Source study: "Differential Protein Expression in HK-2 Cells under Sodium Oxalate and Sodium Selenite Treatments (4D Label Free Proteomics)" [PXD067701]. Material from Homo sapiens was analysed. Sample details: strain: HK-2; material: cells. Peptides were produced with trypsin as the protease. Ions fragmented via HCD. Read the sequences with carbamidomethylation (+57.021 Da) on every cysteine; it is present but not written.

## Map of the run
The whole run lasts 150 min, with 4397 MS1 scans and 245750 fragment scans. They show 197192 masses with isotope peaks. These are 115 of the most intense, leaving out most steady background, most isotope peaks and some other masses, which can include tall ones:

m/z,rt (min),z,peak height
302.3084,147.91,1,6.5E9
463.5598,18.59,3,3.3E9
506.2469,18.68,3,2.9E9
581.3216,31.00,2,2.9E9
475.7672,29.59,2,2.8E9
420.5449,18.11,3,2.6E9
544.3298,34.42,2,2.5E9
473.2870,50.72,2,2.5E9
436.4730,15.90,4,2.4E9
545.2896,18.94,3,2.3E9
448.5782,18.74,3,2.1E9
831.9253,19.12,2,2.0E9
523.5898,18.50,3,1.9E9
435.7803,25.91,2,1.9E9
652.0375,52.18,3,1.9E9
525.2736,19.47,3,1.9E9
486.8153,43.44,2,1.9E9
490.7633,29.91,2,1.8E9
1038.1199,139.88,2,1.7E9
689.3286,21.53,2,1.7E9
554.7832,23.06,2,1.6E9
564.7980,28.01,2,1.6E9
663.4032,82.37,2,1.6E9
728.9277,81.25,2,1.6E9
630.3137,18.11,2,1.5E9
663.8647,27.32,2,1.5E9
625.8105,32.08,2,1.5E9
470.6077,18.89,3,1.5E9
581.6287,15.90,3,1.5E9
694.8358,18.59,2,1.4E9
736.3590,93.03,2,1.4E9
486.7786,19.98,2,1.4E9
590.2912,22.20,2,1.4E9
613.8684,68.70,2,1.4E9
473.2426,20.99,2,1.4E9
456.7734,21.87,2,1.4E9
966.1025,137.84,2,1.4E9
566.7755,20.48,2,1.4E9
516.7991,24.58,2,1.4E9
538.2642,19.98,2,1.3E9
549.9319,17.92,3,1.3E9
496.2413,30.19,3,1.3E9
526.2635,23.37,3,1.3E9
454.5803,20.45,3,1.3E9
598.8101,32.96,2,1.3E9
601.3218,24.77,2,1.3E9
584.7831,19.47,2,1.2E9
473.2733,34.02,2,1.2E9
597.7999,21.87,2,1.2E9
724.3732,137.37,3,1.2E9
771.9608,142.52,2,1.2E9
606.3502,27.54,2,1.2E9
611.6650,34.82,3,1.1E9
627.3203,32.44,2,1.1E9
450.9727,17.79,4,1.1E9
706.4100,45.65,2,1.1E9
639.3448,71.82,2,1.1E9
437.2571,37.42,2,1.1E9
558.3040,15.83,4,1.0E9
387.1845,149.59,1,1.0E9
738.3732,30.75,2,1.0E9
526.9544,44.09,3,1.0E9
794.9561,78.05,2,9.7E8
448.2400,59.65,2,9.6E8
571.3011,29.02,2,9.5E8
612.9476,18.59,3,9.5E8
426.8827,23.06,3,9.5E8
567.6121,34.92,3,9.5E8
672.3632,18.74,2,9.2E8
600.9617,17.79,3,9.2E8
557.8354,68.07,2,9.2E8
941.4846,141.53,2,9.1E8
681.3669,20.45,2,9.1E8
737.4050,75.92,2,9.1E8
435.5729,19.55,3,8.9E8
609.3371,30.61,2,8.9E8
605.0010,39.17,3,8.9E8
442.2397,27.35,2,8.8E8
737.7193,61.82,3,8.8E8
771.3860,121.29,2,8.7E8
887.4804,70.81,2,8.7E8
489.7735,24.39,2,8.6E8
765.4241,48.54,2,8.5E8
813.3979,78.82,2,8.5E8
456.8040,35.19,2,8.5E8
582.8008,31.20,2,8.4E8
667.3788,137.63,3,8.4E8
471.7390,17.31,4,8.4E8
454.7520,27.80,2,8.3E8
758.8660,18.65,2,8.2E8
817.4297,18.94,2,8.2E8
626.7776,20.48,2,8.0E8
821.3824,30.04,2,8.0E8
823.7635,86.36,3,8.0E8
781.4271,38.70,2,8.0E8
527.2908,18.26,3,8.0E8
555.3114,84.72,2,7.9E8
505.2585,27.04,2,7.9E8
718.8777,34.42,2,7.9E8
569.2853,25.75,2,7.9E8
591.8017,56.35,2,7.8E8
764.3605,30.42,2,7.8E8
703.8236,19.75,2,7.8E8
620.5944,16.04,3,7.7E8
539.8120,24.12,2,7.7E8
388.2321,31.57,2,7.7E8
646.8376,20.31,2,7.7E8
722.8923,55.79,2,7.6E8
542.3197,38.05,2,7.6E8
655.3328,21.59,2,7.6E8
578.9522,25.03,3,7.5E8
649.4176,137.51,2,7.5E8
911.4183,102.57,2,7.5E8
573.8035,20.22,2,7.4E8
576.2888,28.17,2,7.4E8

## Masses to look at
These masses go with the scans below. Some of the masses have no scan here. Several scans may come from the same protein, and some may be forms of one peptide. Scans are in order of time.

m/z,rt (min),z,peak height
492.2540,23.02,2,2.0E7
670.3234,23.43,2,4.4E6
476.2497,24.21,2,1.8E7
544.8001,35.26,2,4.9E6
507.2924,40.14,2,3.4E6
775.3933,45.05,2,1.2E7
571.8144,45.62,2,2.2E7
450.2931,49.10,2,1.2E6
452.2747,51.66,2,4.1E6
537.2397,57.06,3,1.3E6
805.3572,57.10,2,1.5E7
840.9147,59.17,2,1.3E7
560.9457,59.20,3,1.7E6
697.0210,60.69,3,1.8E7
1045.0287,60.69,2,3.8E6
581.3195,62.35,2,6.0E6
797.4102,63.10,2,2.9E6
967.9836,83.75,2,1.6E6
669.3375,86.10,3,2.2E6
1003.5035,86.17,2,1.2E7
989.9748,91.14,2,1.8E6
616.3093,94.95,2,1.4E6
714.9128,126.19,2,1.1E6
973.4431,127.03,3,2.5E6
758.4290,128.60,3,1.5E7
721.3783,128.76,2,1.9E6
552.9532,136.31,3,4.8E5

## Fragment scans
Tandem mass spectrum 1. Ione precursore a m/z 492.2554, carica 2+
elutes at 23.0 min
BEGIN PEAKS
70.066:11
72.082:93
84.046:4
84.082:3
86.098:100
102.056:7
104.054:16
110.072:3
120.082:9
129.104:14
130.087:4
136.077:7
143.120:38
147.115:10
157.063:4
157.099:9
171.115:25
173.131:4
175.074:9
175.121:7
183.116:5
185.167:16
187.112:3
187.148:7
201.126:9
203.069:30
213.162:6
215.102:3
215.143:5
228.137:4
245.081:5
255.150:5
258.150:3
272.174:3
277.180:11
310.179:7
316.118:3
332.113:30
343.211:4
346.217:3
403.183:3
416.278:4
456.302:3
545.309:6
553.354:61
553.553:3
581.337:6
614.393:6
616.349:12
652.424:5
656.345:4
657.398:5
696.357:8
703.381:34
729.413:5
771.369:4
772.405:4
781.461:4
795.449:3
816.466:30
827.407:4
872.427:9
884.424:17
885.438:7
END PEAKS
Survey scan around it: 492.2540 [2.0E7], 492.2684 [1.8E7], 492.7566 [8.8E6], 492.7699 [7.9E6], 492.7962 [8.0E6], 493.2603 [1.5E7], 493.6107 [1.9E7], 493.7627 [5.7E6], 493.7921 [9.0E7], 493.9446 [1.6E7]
Ranking:
1) VGMDGTLYK (prob. 0.90)
Source protein: Hexokinase HKDC1 (HKDC1, Q2TB90)
Peak labels: y1 = 147.115; y2 = 310.179; y5 = 581.337; y6 = 696.357; y7 = 827.407; y8 = 884.424; b2 = 157.099; y1-NH3 = 130.087; a2 = 129.104; immonium V = 72.082; immonium K-NH3 = 84.082; immonium L/I = 86.098; immonium M = 104.054; immonium Y = 136.077

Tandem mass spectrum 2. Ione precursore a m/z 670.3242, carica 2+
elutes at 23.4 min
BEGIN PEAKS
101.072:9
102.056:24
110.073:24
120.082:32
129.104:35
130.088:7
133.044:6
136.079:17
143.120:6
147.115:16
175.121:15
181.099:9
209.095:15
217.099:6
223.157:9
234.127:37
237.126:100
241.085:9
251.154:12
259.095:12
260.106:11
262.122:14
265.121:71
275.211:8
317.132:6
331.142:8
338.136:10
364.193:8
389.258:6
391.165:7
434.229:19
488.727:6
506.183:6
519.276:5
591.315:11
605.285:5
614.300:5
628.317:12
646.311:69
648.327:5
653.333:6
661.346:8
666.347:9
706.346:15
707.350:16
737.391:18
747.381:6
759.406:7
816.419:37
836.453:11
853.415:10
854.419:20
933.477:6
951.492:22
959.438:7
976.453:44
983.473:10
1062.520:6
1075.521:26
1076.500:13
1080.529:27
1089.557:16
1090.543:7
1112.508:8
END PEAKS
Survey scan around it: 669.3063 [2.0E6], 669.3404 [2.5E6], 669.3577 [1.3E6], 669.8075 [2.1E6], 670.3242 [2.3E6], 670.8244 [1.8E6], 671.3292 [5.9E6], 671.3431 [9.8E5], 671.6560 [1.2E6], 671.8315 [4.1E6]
Ranking:
1) TYVCGLPDGTEK (prob. 0.99)
Source protein: Hexokinase HKDC1 (HKDC1, Q2TB90)
Peak labels: y1 = 147.115; y4 = 434.229; y6 = 646.311; y8 = 816.419; y9 = 976.453; y9^2 = 488.727; y10 = 1075.521; b2 = 265.121; b3 = 364.193; y1-H2O = 129.104; y1-NH3 = 130.088; a2 = 237.126; int VCG = 317.132; immonium E = 102.056; immonium C(cam) = 133.044; immonium Y = 136.079

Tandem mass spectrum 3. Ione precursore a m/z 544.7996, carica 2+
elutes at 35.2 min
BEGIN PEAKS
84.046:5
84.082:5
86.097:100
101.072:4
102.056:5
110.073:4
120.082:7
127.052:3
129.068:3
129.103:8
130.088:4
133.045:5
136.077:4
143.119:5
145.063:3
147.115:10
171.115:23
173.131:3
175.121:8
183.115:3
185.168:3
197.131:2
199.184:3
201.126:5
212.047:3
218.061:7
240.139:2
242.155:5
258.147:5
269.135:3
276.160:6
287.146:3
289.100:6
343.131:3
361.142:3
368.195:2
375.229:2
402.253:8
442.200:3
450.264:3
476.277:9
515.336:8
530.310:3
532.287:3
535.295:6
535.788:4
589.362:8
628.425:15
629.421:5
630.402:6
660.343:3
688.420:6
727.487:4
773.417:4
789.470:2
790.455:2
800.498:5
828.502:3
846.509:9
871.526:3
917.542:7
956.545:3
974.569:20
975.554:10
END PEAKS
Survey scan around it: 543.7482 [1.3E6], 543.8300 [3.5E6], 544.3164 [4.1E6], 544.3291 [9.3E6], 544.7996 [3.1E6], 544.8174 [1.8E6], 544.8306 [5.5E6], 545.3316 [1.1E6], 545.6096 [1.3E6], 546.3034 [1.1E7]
Ranking:
1) CGAGLAAIVEK (prob. 0.70)
2) something unlisted (prob. 0.30)
Source protein: Hexokinase HKDC1 (HKDC1, Q2TB90), if the peptide is right
Peak labels: y1 = 147.115; y2 = 276.160; y3 = 375.229; y8 = 800.498; y9 = 871.526; b2 = 218.061; b3 = 289.100; y1-H2O = 129.103; y1-NH3 = 130.088; y2-H2O = 258.147; a1 = 133.045; precursor-H2O^2 = 535.788; int AGL = 242.155; immonium E-H2O = 84.046; immonium K-NH3 = 84.082; immonium L/I = 86.097; immonium E = 102.056

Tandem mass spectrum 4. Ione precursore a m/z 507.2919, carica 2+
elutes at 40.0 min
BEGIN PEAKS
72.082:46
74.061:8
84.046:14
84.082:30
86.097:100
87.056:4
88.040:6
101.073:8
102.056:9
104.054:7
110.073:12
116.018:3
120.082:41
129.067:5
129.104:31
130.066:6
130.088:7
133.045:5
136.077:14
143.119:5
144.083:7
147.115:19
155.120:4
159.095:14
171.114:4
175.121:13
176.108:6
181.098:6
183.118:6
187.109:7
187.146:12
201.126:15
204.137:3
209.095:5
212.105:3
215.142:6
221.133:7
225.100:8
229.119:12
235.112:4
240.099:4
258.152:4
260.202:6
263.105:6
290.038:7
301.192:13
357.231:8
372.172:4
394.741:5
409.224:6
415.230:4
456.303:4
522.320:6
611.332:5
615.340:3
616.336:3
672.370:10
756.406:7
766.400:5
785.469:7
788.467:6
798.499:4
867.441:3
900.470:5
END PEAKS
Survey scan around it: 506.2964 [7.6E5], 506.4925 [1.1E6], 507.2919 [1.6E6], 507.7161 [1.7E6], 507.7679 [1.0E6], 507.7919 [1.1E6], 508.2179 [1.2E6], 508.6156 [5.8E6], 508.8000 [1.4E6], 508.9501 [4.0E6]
Ranking:
1) LDLGSLNPGK (prob. 0.99)
Source protein: Hexokinase HKDC1 (HKDC1, Q2TB90)
Peak labels: y1 = 147.115; y2 = 204.137; y3 = 301.192; y4 = 415.230; y6 = 615.340; y7 = 672.370; y9 = 900.470; b2 = 229.119; b9 = 867.441; y1-H2O = 129.104; y1-NH3 = 130.088; y2-NH3 = 187.109; a2 = 201.126; immonium K-NH3 = 84.082; immonium L/I = 86.097; immonium N = 87.056; immonium D = 88.040

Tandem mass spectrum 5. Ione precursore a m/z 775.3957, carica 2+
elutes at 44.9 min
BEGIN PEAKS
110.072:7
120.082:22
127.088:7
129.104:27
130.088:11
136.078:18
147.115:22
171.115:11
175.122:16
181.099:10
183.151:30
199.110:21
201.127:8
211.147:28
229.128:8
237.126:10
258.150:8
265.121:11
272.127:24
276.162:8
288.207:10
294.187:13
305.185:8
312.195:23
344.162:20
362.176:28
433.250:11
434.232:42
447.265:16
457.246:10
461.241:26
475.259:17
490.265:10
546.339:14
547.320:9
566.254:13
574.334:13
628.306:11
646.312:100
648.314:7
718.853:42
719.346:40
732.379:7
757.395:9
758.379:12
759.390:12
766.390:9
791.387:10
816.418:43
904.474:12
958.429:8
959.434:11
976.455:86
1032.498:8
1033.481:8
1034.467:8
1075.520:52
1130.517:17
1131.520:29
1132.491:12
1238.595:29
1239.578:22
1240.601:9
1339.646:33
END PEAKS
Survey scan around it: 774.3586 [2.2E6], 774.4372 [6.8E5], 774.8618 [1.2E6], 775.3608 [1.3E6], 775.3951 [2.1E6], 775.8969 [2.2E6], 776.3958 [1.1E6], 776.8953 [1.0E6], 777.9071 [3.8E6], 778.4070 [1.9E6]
Compared with scan 2, this peptide measures about 210.14 Da heavier. Recurring here: that scan's y1, y4, y6, y8, y9 and y10. Moved by the same mass: scan 2's b2 to 475.259 (b4 here), b3 to 574.334 (b5 here).
Ranking:
1) LPTYVCGLPDGTEK (prob. 0.99)
Source protein: Hexokinase HKDC1 (HKDC1, Q2TB90)
Peak labels: y1 = 147.115; y2 = 276.162; y4 = 434.232; y6 = 646.312; y7 = 759.390; y8 = 816.418; y9 = 976.455; y10 = 1075.520; y11 = 1238.595; y12 = 1339.646; y13^2 = 718.853; b2 = 211.147; b3 = 312.195; b4 = 475.259; b5 = 574.334; b7 = 791.387; b8 = 904.474; y1-H2O = 129.104; y1-NH3 = 130.088; y2-H2O = 258.150; y6-H2O = 628.306; y9-H2O = 958.429; y9-NH3 = 959.434; b3-H2O = 294.187; b4-H2O = 457.246; a2 = 183.151; a4 = 447.265; a5 = 546.339; precursor-H2O^2 = 766.390; int GL = 171.115; int PT-H2O = 181.099; int PT = 199.110; int TY-CO = 237.126; int TY = 265.121; int PTY-H2O = 344.162; int PTY = 362.176; immonium Y = 136.078

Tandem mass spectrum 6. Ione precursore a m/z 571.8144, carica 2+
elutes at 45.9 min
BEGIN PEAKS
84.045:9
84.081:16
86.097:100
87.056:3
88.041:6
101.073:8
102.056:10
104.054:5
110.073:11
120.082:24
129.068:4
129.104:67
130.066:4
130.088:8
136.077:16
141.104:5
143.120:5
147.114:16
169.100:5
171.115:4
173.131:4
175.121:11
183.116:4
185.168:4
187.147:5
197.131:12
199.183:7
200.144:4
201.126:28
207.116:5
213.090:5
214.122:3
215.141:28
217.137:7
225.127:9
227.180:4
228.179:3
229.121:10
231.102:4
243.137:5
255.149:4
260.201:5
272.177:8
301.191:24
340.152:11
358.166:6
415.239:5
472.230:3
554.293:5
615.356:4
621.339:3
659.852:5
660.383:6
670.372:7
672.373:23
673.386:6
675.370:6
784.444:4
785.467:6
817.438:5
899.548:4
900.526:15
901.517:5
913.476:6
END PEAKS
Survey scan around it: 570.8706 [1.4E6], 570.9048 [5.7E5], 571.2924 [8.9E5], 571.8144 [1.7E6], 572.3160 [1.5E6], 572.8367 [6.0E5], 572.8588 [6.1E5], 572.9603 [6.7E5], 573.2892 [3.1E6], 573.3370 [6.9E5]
Compared with scan 4, this peptide measures about 129.04 Da heavier. The peaks in common include scan 4's y1, y3, y4 and y7. Shifted by that mass: scan 4's b2 to 358.166 (b3 here).
Ranking:
1) ELDLGSLNPGK (prob. 0.99)
Source protein: Hexokinase HKDC1 (HKDC1, Q2TB90)
Peak labels: y1 = 147.114; y3 = 301.191; y4 = 415.239; y6 = 615.356; y7 = 672.373; y8 = 785.467; b2 = 243.137; b3 = 358.166; y1-H2O = 129.104; y1-NH3 = 130.088; b2-H2O = 225.127; b3-H2O = 340.152; a1 = 102.056; a2 = 215.141; immonium E-H2O = 84.045; immonium K-NH3 = 84.081; immonium L/I = 86.097; immonium N = 87.056; immonium D = 88.041

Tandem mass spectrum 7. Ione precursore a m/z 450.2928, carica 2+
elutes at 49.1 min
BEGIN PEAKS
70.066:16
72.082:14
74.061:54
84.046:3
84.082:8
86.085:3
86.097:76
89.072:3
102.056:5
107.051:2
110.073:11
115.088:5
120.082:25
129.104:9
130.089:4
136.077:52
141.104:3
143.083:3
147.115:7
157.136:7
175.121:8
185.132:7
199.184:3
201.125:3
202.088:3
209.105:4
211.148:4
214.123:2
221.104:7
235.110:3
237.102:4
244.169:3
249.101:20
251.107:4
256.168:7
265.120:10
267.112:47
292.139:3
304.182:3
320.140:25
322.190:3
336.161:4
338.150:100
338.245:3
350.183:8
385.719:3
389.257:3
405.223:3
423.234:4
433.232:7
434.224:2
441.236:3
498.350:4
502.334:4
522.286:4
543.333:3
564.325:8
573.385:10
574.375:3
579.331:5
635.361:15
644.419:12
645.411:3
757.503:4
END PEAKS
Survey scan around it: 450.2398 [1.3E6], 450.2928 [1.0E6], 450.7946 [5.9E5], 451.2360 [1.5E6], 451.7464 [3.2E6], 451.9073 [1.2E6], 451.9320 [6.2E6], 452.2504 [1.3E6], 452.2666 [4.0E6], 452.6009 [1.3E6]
Ranking:
1) AALAAILTR (prob. 0.40)
2) something unlisted (prob. 0.60)
Source protein: Hexokinase HKDC1 (HKDC1, Q2TB90), if the peptide is right
Peak labels: y1 = 175.121; y3 = 389.257; y4 = 502.334; y5 = 573.385; y6 = 644.419; y7 = 757.503; b2 = 143.083; b3 = 256.168; a2 = 115.088; immonium T = 74.061; immonium L/I = 86.097

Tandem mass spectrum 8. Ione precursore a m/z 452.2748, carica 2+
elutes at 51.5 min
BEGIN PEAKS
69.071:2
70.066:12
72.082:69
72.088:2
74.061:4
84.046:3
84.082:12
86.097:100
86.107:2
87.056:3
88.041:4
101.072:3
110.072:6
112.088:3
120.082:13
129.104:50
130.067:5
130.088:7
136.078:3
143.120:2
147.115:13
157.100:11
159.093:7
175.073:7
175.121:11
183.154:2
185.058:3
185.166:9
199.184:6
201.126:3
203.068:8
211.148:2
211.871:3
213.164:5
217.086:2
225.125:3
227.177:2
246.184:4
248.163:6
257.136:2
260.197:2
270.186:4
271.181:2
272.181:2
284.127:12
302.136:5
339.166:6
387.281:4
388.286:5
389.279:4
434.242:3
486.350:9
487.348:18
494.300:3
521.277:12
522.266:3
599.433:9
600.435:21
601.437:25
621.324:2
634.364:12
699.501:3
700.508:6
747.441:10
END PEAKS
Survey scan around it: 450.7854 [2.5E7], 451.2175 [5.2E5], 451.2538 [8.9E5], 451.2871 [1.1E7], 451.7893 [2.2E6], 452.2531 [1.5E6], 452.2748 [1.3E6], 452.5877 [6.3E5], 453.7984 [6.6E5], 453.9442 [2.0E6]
Ranking:
1) GVLLSWTK (prob. 0.99)
Source protein: Hexokinase HKDC1 (HKDC1, Q2TB90)
Peak labels: y1 = 147.115; y2 = 248.163; y3 = 434.242; y4 = 521.277; y5 = 634.364; y6 = 747.441; b2 = 157.100; b3 = 270.186; y1-NH3 = 130.088; a2 = 129.104; int VL-CO = 185.166; int LL-CO = 199.184; int LS = 201.126; int VL = 213.164; int LL = 227.177; immonium V = 72.082; immonium T = 74.061; immonium K-NH3 = 84.082; immonium L/I = 86.097; immonium W = 159.093

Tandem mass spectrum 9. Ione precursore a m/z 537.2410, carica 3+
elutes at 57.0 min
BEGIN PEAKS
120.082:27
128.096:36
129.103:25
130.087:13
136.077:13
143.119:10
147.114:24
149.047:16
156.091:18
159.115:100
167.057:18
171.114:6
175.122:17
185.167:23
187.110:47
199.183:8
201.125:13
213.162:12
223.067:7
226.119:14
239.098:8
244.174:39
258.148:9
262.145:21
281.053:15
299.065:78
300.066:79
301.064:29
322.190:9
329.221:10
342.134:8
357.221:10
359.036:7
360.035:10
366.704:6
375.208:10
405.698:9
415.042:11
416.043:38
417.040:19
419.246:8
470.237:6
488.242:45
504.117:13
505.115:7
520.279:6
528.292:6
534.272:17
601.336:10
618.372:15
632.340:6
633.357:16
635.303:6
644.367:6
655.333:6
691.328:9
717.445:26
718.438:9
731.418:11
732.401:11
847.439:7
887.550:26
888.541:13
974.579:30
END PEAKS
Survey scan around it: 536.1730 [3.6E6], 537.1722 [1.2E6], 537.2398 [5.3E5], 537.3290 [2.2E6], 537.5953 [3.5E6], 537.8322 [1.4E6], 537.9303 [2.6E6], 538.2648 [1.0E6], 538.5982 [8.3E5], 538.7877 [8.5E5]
Ranking:
1) ATDCEGEDVVDMLR (prob. 0.90)
Source protein: Hexokinase HKDC1 (HKDC1, Q2TB90)
Peak labels: y1 = 175.122; y3 = 419.246; y4 = 534.272; y6 = 732.401; y6^2 = 366.704; y7 = 847.439

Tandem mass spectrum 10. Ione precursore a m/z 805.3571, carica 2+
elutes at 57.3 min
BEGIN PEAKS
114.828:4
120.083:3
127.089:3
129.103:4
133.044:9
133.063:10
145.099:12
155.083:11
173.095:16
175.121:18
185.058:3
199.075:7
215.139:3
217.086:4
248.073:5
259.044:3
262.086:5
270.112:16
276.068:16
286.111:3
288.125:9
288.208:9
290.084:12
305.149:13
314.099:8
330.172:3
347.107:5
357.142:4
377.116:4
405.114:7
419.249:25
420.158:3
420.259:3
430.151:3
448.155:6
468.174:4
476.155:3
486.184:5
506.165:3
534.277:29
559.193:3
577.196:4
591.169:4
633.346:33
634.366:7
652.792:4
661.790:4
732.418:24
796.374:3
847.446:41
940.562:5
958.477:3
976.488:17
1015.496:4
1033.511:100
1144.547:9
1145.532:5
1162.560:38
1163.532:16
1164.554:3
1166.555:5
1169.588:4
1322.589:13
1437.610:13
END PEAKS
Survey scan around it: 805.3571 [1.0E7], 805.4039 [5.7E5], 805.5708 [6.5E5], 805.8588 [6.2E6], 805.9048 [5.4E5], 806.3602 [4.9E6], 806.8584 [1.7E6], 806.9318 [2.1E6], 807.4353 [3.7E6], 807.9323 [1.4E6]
The same neutral mass as scan 9, at another charge and at about the same time. Recurring here: that scan's y1, y3, y4, y6 and y7.
Ranking:
1) ATDCEGEDVVDMLR (prob. 0.99)
Source protein: Hexokinase HKDC1 (HKDC1, Q2TB90)
Peak labels: y1 = 175.121; y2 = 288.208; y3 = 419.249; y4 = 534.277; y5 = 633.346; y6 = 732.418; y7 = 847.446; y8 = 976.488; y9 = 1033.511; y10 = 1162.560; y11 = 1322.589; y11^2 = 661.790; y12 = 1437.610; b2 = 173.095; b3 = 288.125; b4 = 448.155; b5 = 577.196; y8-H2O = 958.477; y9-H2O = 1015.496; y10-H2O = 1144.547; y10-NH3 = 1145.532; y11-H2O^2 = 652.792; b2-H2O = 155.083; b3-H2O = 270.112; b5-H2O = 559.193; a2 = 145.099; a4 = 420.158; int TD-H2O = 199.075; int TD = 217.086; int DC-CO = 248.073; int DC = 276.068; int CE = 290.084; int CEG = 347.107; int TDC = 377.116; int DCE = 405.114; int TDCE = 506.165; immonium C(cam) = 133.044

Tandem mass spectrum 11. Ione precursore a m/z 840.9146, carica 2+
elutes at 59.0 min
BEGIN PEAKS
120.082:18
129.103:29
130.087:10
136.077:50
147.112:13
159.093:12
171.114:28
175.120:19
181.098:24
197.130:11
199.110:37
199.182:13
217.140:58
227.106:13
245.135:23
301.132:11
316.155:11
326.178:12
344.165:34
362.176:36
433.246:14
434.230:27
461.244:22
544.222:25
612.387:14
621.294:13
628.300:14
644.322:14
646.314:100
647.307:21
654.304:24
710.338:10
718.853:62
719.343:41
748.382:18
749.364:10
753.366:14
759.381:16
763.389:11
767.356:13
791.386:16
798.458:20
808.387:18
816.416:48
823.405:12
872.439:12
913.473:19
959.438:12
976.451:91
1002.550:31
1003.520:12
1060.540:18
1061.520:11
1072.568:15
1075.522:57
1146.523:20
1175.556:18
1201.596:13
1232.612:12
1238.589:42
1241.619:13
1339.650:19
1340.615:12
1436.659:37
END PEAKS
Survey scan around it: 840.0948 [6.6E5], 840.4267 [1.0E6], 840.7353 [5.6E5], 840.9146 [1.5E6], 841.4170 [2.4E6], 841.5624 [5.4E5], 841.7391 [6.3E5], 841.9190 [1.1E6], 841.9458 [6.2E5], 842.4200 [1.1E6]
Against scan 5, this peptide measures about 131.04 Da heavier. Recurring here: scan 5's y6, y7, y8, y9, y10, y11, y12 and y13^2.
Ranking:
1) MLPTYVCGLPDGTEK (prob. 0.99)
Source protein: Hexokinase HKDC1 (HKDC1, Q2TB90)
Peak labels: y1 = 147.112; y4 = 434.230; y6 = 646.314; y7 = 759.381; y8 = 816.416; y9 = 976.451; y10 = 1075.522; y11 = 1238.589; y12 = 1339.650; y13 = 1436.659; y13^2 = 718.853; b2 = 245.135; y1-H2O = 129.103; y1-NH3 = 130.087; y6-H2O = 628.300; y9-NH3 = 959.438; y13-NH3^2 = 710.338; a2 = 217.140; int GL = 171.114; int PT-H2O = 181.098; int PT = 199.110; int PTY-H2O = 344.165; int PTY = 362.176; int PTYV = 461.244; immonium Y = 136.077

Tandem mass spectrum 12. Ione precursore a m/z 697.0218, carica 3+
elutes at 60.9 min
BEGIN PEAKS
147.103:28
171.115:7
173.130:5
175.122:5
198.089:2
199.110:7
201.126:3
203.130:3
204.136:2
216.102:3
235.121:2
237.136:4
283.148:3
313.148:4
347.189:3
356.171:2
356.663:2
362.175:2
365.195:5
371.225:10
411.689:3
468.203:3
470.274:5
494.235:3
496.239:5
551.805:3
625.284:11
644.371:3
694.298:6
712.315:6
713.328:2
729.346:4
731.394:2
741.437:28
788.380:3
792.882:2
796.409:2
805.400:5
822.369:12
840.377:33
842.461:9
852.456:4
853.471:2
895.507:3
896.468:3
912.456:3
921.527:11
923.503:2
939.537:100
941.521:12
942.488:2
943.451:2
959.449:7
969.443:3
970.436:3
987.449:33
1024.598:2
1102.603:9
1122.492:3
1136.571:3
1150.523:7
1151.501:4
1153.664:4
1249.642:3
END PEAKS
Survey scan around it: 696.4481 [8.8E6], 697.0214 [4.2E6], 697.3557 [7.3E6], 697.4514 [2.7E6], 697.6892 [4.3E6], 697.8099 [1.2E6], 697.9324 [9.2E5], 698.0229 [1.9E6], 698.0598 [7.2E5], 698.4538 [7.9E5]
Ranking:
1) HVQMESQFYPTPNEIIR (prob. 0.99)
Source protein: Hexokinase HKDC1 (HKDC1, Q2TB90)
Peak labels: y1 = 175.122; y5 = 644.371; y6 = 741.437; y6^2 = 371.225; y8 = 939.537; y8^2 = 470.274; y9 = 1102.603; y9^2 = 551.805; b2 = 237.136; b3 = 365.195; b4 = 496.239; b5 = 625.284; b5^2 = 313.148; b6 = 712.315; b6^2 = 356.663; b7 = 840.377; b8 = 987.449; b8^2 = 494.235; b9 = 1150.523; y8-H2O = 921.527; b3-H2O = 347.189; b6-H2O = 694.298; b7-H2O = 822.369; b7-H2O^2 = 411.689; b8-H2O = 969.443; b8-NH3 = 970.436; a8 = 959.449; int PT-CO = 171.115; int SQ-H2O = 198.089; int PT = 199.110; int SQ = 216.102; int YPT = 362.175

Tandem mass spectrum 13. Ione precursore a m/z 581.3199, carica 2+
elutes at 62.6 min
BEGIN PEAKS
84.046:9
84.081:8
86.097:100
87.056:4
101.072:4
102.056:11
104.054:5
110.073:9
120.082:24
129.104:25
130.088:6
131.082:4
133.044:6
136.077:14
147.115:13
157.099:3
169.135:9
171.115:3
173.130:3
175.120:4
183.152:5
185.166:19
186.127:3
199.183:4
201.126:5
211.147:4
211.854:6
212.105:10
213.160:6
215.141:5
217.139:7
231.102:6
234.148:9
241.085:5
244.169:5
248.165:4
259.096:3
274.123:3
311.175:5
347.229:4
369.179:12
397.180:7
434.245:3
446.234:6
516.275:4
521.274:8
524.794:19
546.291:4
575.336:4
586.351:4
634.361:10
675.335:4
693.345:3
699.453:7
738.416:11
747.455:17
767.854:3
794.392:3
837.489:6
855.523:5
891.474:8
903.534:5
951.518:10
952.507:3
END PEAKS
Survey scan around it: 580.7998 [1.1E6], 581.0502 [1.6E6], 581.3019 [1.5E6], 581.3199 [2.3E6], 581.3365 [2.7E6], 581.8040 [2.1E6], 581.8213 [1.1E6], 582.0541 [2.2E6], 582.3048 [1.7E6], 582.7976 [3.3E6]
Relative to scan 8, this peptide measures about 258.09 Da heavier. The peaks in common include scan 8's y1, y2, y3, y4, y5 and y6.
Ranking:
1) EEGVLLSWTK (prob. 0.99)
Source protein: Hexokinase HKDC1 (HKDC1, Q2TB90)
Peak labels: y1 = 147.115; y2 = 248.165; y3 = 434.245; y4 = 521.274; y5 = 634.361; y6 = 747.455; y8 = 903.534; b2 = 259.096; y1-H2O = 129.104; y1-NH3 = 130.088; b2-H2O = 241.085; b4-H2O = 397.180; a1 = 102.056; a2 = 231.102; immonium E-H2O = 84.046; immonium K-NH3 = 84.081; immonium L/I = 86.097

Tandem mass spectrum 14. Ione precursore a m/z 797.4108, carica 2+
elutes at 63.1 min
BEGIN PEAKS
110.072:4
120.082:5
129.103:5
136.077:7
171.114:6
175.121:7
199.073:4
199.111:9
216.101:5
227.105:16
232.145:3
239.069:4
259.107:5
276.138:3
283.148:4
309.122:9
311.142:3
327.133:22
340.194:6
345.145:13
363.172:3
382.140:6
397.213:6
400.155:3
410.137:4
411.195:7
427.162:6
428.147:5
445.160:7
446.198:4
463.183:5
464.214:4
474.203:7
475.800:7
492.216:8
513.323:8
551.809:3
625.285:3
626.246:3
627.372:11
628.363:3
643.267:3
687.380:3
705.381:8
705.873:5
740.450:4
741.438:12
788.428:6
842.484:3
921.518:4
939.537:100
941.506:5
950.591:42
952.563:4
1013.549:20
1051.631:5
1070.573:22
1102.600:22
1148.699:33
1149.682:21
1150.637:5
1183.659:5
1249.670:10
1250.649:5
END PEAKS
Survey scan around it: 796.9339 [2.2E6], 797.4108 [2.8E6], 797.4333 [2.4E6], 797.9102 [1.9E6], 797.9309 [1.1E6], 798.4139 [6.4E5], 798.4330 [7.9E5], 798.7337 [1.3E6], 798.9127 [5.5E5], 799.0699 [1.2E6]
Against scan 12, the neutral mass is about 495.24 Da lighter. Shared peaks include that scan's y1, y6, y8, y9 and y9^2. Moved by the same mass: scan 12's b7 to 345.145 (b3 here), b8 to 492.216 (b4 here).
Ranking:
1) ESQFYPTPNEIIR (prob. 0.99)
Source protein: Hexokinase HKDC1 (HKDC1, Q2TB90)
Peak labels: y1 = 175.121; y6 = 741.438; y7 = 842.484; y8 = 939.537; y9 = 1102.600; y9^2 = 551.809; y10 = 1249.670; b3 = 345.145; b4 = 492.216; y8-H2O = 921.518; b2-H2O = 199.073; b3-H2O = 327.133; b4-H2O = 474.203; int SQF = 363.172; immonium F = 120.082; immonium Y = 136.077

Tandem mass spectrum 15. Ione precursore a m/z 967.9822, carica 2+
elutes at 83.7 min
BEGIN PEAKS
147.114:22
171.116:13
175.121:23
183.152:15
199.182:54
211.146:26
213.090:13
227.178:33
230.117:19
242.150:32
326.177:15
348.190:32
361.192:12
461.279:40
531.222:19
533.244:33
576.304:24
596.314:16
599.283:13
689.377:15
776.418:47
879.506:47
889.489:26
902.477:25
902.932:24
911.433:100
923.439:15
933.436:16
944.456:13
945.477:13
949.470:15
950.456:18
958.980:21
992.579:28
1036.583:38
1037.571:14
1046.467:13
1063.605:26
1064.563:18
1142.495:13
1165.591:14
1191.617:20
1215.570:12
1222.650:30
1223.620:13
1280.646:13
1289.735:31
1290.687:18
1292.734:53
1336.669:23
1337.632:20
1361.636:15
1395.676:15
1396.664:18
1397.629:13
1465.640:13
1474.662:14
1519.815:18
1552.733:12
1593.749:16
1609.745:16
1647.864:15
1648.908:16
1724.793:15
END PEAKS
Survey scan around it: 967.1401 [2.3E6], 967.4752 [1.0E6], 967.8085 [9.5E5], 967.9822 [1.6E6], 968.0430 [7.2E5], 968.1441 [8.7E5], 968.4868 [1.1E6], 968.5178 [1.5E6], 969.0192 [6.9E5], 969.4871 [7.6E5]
Ranking:
1) IPDGSENGEFLSLDLGGSK (prob. 0.99)
Source protein: Hexokinase HKDC1 (HKDC1, Q2TB90)
Peak labels: y1 = 147.114; y4 = 348.190; y5 = 461.279; y6 = 576.304; y7 = 689.377; y8 = 776.418; y9 = 889.489; y10 = 1036.583; y11 = 1165.591; y12 = 1222.650; y13 = 1336.669; y15 = 1552.733; y16 = 1609.745; y17 = 1724.793; y18^2 = 911.433; b2 = 211.146; b3 = 326.177; b14 = 1474.662; y18-NH3^2 = 902.932; b11-NH3 = 1142.495; a2 = 183.152; precursor-H2O^2 = 958.980

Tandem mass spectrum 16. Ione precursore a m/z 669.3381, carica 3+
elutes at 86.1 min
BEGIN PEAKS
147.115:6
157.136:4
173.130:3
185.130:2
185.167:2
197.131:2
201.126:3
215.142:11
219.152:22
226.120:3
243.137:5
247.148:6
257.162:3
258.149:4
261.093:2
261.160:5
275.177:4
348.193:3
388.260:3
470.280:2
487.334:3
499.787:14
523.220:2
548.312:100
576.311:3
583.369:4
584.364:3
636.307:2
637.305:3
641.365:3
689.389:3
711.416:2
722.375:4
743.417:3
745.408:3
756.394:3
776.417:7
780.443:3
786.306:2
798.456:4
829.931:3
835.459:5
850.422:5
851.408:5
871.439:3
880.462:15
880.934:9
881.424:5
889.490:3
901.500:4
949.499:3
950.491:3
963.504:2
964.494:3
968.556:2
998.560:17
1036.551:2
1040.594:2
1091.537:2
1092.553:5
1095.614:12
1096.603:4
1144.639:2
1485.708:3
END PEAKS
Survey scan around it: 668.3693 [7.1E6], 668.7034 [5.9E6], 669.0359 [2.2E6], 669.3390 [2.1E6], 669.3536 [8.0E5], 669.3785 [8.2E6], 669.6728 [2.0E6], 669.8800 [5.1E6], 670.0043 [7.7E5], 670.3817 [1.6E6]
Against scan 15, this peptide measures about 71.04 Da heavier. Recurring here: that scan's y1, y4, y6, y7, y8 and y9.
Ranking:
1) AIPDGSENGEFLSLDLGGSK (prob. 0.90)
Source protein: Hexokinase HKDC1 (HKDC1, Q2TB90)
Peak labels: y1 = 147.115; y4 = 348.193; y6 = 576.311; y7 = 689.389; y8 = 776.417; y9 = 889.490; y10 = 1036.551; b2 = 185.130; a2 = 157.136

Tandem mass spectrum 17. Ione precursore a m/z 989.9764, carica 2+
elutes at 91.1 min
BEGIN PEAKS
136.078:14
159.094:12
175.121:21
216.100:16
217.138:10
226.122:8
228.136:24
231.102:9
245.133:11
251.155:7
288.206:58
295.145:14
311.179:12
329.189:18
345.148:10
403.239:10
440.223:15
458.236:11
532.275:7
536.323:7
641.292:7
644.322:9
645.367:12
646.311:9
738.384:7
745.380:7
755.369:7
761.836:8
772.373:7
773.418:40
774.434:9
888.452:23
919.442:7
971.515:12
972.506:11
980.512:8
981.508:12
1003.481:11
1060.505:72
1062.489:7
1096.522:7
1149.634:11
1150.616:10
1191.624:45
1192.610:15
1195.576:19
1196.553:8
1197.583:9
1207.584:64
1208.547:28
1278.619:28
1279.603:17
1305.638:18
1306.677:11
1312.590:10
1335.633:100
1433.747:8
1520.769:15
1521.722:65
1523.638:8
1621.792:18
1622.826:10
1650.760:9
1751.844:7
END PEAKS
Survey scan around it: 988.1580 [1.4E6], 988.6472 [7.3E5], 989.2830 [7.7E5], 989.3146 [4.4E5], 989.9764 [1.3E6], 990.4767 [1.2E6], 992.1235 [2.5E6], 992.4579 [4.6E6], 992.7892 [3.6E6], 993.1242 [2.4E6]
Ranking:
1) INTEWGAFGDDGALEDIR (prob. 0.99)
Source protein: Hexokinase HKDC1 (HKDC1, Q2TB90)
Peak labels: y1 = 175.121; y2 = 288.206; y3 = 403.239; y4 = 532.275; y5 = 645.367; y7 = 773.418; y8 = 888.452; y9 = 1003.481; y10 = 1060.505; y11 = 1207.584; y12 = 1278.619; y13 = 1335.633; y14 = 1521.722; y15 = 1650.760; b2 = 228.136; b3 = 329.189; b4 = 458.236; b7 = 772.373; b8 = 919.442; b3-H2O = 311.179; b4-H2O = 440.223; int NT = 216.100; int TE = 231.102; immonium W = 159.094

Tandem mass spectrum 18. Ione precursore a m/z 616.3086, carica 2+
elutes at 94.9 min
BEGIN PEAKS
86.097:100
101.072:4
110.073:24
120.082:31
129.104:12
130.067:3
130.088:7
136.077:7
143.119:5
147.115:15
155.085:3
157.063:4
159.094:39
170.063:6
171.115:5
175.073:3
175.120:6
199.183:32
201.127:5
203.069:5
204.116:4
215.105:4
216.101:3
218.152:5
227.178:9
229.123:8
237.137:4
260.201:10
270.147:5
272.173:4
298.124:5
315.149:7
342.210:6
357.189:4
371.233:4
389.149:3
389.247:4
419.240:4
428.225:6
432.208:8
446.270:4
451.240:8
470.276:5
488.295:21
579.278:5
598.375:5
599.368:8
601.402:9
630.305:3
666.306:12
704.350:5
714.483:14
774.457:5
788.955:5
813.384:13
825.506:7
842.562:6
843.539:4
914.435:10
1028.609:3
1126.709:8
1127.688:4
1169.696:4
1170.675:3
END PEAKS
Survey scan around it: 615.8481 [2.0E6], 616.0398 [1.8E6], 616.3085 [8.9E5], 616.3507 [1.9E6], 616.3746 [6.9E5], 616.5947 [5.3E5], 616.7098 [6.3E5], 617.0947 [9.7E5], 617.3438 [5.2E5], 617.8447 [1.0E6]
Ranking:
1) LGFTFSFPCR (prob. 0.95)
Source protein: Hexokinase HKDC1 (HKDC1, Q2TB90) (or a close relative)
Peak labels: y1 = 175.120; y3 = 432.208; y4 = 579.278; y5 = 666.306; y6 = 813.384; y7 = 914.435; b2 = 171.115; b4 = 419.240; a2 = 143.119; immonium L/I = 86.097; immonium F = 120.082

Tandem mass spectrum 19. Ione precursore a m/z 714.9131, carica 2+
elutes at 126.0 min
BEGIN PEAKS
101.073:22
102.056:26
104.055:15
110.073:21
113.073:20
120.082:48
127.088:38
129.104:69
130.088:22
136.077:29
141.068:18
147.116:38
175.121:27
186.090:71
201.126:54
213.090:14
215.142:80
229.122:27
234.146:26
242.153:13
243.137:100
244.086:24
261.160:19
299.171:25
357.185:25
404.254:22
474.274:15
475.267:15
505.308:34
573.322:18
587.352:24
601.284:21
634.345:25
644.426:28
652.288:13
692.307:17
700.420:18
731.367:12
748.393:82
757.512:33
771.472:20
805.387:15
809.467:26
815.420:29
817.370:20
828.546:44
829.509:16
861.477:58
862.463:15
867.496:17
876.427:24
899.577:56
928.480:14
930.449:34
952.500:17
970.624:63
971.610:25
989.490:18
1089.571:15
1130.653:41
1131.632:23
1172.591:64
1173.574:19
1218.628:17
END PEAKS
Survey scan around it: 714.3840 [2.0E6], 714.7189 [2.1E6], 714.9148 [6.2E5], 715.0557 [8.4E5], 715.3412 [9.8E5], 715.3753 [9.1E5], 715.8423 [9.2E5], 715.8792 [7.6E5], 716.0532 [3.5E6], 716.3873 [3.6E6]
Ranking:
1) ANLCAAALAAILTR (prob. 0.90)
Source protein: Hexokinase HKDC1 (HKDC1, Q2TB90)
Peak labels: y1 = 175.121; y6 = 644.426; y7 = 757.512; y8 = 828.546; y9 = 899.577; y10 = 970.624; y11 = 1130.653; b2 = 186.090; b3 = 299.171; b6 = 601.284

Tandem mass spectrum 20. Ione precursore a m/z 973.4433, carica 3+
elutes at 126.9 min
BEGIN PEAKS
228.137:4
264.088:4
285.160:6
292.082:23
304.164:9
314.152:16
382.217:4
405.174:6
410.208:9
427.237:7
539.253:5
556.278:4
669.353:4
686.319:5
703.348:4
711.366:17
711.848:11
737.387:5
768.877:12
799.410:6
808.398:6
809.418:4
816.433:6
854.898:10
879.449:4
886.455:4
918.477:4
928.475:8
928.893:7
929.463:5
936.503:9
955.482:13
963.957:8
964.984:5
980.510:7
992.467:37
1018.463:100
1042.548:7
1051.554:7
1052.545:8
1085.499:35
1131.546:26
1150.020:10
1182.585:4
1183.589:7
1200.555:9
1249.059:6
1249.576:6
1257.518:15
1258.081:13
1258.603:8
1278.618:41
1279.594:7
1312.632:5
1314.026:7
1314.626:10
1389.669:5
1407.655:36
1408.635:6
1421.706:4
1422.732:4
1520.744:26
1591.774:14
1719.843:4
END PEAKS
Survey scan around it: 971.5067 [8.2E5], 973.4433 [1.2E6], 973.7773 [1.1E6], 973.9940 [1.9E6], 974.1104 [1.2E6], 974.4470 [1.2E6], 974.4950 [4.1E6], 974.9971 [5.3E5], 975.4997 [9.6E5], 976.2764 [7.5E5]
Ranking:
1) MCINTEWGAFGDDGALEDIRTEFDR (prob. 0.90)
Source protein: Hexokinase HKDC1 (HKDC1, Q2TB90)
Peak labels: y7 = 936.503; y12 = 1421.706; y12^2 = 711.366; y13^2 = 768.877; y15^2 = 854.898; y17^2 = 963.957; y18^2 = 992.467; y19^2 = 1085.499; y20^2 = 1150.020; y21^2 = 1200.555; b2 = 292.082; b3 = 405.174; y7-H2O = 918.477; y22-NH3^2 = 1249.059; a2 = 264.088

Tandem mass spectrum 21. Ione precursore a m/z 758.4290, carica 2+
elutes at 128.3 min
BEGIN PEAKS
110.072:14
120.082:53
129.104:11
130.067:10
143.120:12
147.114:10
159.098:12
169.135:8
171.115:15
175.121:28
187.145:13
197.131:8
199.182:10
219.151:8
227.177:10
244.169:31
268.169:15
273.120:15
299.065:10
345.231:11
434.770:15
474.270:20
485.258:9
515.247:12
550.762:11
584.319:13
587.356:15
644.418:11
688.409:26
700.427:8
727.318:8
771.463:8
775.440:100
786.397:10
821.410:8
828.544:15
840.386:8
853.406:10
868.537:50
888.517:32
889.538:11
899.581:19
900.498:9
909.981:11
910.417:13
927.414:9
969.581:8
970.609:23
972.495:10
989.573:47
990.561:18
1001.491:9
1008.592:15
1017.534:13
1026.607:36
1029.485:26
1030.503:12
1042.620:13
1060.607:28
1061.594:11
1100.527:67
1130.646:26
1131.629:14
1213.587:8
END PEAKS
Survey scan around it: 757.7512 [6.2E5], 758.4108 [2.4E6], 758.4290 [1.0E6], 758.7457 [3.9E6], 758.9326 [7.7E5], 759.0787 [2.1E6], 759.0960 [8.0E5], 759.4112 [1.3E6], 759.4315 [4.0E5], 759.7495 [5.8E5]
Relative to scan 19, this peptide measures about 87.03 Da heavier. Shared peaks include scan 19's y1, y6, y8, y9, y10 and y11. Moved by the same mass: scan 19's b2 to 273.120 (b3 here).
Ranking:
1) SANLCAAALAAILTR (prob. 0.90)
Source protein: Hexokinase HKDC1 (HKDC1, Q2TB90)
Peak labels: y1 = 175.121; y6 = 644.418; y8 = 828.544; y9 = 899.581; y10 = 970.609; y11 = 1130.646; b3 = 273.120
Probably mixed in: FVTHVSDWGALATISTLEAVR, 3+, precursor 758.41. Ions: y3 = 345.231; y4 = 474.270; b4 = 485.258; y5 = 587.356; y6 = 688.409; y7 = 775.440; y9 = 989.573; b9 = 1029.485; y10 = 1060.607; b10 = 1100.527

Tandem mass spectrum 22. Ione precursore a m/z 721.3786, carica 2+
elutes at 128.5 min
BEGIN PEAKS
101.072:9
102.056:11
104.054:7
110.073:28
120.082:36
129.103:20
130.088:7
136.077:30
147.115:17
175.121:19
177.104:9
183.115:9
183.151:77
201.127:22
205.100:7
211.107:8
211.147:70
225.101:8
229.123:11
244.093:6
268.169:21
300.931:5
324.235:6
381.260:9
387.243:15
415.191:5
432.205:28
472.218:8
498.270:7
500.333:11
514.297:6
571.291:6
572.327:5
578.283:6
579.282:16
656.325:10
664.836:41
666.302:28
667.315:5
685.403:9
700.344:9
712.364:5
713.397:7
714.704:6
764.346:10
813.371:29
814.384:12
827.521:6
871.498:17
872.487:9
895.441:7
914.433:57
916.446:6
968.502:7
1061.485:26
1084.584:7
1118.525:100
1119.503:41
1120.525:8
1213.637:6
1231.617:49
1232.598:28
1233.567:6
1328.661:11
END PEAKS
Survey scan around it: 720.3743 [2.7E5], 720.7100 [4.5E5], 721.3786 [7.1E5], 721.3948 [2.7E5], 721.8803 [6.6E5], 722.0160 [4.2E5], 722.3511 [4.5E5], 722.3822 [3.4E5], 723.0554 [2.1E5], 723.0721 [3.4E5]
Relative to scan 18, the neutral mass is about 210.14 Da heavier. Shared peaks include that scan's y1, y3, y4, y5, y6 and y7. Shifted by that mass: that scan's b2 to 381.260 (b4 here).
Ranking:
1) LPLGFTFSFPCR (prob. 0.99)
Source protein: Hexokinase HKDC1 (HKDC1, Q2TB90) (or a close relative)
Peak labels: y1 = 175.121; y3 = 432.205; y4 = 579.282; y5 = 666.302; y6 = 813.371; y7 = 914.433; y8 = 1061.485; y9 = 1118.525; y10 = 1231.617; y11 = 1328.661; y11^2 = 664.836; b2 = 211.147; b3 = 324.235; b4 = 381.260; y11-NH3^2 = 656.325; a2 = 183.151; precursor-H2O^2 = 712.364; int GF-CO = 177.104; int GF = 205.100; int PLG = 268.169; immonium F = 120.082

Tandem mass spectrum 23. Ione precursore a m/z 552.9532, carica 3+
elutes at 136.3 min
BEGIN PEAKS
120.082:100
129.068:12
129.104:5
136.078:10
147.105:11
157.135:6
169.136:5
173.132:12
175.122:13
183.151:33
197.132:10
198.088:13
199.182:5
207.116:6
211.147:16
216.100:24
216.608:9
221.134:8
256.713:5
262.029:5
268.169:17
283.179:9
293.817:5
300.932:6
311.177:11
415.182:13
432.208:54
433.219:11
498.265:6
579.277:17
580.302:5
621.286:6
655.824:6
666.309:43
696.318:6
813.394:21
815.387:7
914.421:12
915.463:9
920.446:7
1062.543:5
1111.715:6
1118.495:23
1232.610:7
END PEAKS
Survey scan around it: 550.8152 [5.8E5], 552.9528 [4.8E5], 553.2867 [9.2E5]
Compared with scan 22, the neutral mass is about 215.10 Da heavier. Recurring here: scan 22's y1, y3, y4, y5 and y7.
Ranking:
1) GASLPLGFTFSFPCR (prob. 0.99)
Source protein: Hexokinase HKDC1 (HKDC1, Q2TB90)
Peak labels: y1 = 175.122; y3 = 432.208; y3^2 = 216.608; y4 = 579.277; y5 = 666.309; y6 = 813.394; y7 = 914.421; b2 = 129.068; b3 = 216.100; y3-NH3 = 415.182; y11-H2O^2 = 655.824; b3-H2O = 198.088; b4-H2O = 311.177; int LP-CO = 183.151; int LP = 211.147; int PLG = 268.169; immonium F = 120.082

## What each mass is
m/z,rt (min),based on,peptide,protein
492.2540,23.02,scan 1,VGMDGTLYK,HKDC1
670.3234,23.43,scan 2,TYVCGLPDGTEK,HKDC1
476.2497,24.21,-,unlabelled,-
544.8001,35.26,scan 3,CGAGLAAIVEK (uncertain),"HKDC1, if the peptide is right"
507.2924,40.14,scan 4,LDLGSLNPGK,HKDC1
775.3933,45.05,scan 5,LPTYVCGLPDGTEK,HKDC1
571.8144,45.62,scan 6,ELDLGSLNPGK,HKDC1
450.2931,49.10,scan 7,AALAAILTR (only a guess),"HKDC1, if the peptide is right"
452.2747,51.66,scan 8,GVLLSWTK,HKDC1
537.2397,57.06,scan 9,ATDCEGEDVVDMLR,HKDC1
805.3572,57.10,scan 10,ATDCEGEDVVDMLR,HKDC1
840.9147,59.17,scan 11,MLPTYVCGLPDGTEK,HKDC1
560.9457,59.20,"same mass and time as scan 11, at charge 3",MLPTYVCGLPDGTEK,HKDC1
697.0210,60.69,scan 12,HVQMESQFYPTPNEIIR,HKDC1
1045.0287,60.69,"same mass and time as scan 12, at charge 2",HVQMESQFYPTPNEIIR,HKDC1
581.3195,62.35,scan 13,EEGVLLSWTK,HKDC1
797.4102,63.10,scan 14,ESQFYPTPNEIIR,HKDC1
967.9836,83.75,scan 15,IPDGSENGEFLSLDLGGSK,HKDC1
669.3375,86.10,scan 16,AIPDGSENGEFLSLDLGGSK,HKDC1
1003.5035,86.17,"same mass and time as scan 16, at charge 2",AIPDGSENGEFLSLDLGGSK,HKDC1
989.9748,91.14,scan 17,INTEWGAFGDDGALEDIR,HKDC1
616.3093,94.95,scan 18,LGFTFSFPCR,HKDC1 (or a close relative)
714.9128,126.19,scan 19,ANLCAAALAAILTR,HKDC1
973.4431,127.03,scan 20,MCINTEWGAFGDDGALEDIRTEFDR,HKDC1
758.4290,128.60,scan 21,SANLCAAALAAILTR,HKDC1
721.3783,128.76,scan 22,LPLGFTFSFPCR,HKDC1 (or a close relative)
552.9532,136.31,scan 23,GASLPLGFTFSFPCR,HKDC1

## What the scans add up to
- Scans 1, 2, 4, 5, 6, 8, 9, 10, 11, 12, 13, 14, 15, 16, 17, 18, 19, 20, 21, 22 and 23: 20 peptides of Hexokinase HKDC1 (HKDC1, Q2TB90). These scans cover residues 70-89, 104-120, 164-173, 255-290, 382-396, 410-418, 511-525, 592-606 and 624-637 of its 917 residues. 2 of the peptides could also come from a close relative. Scans 3 and 7 may belong here too.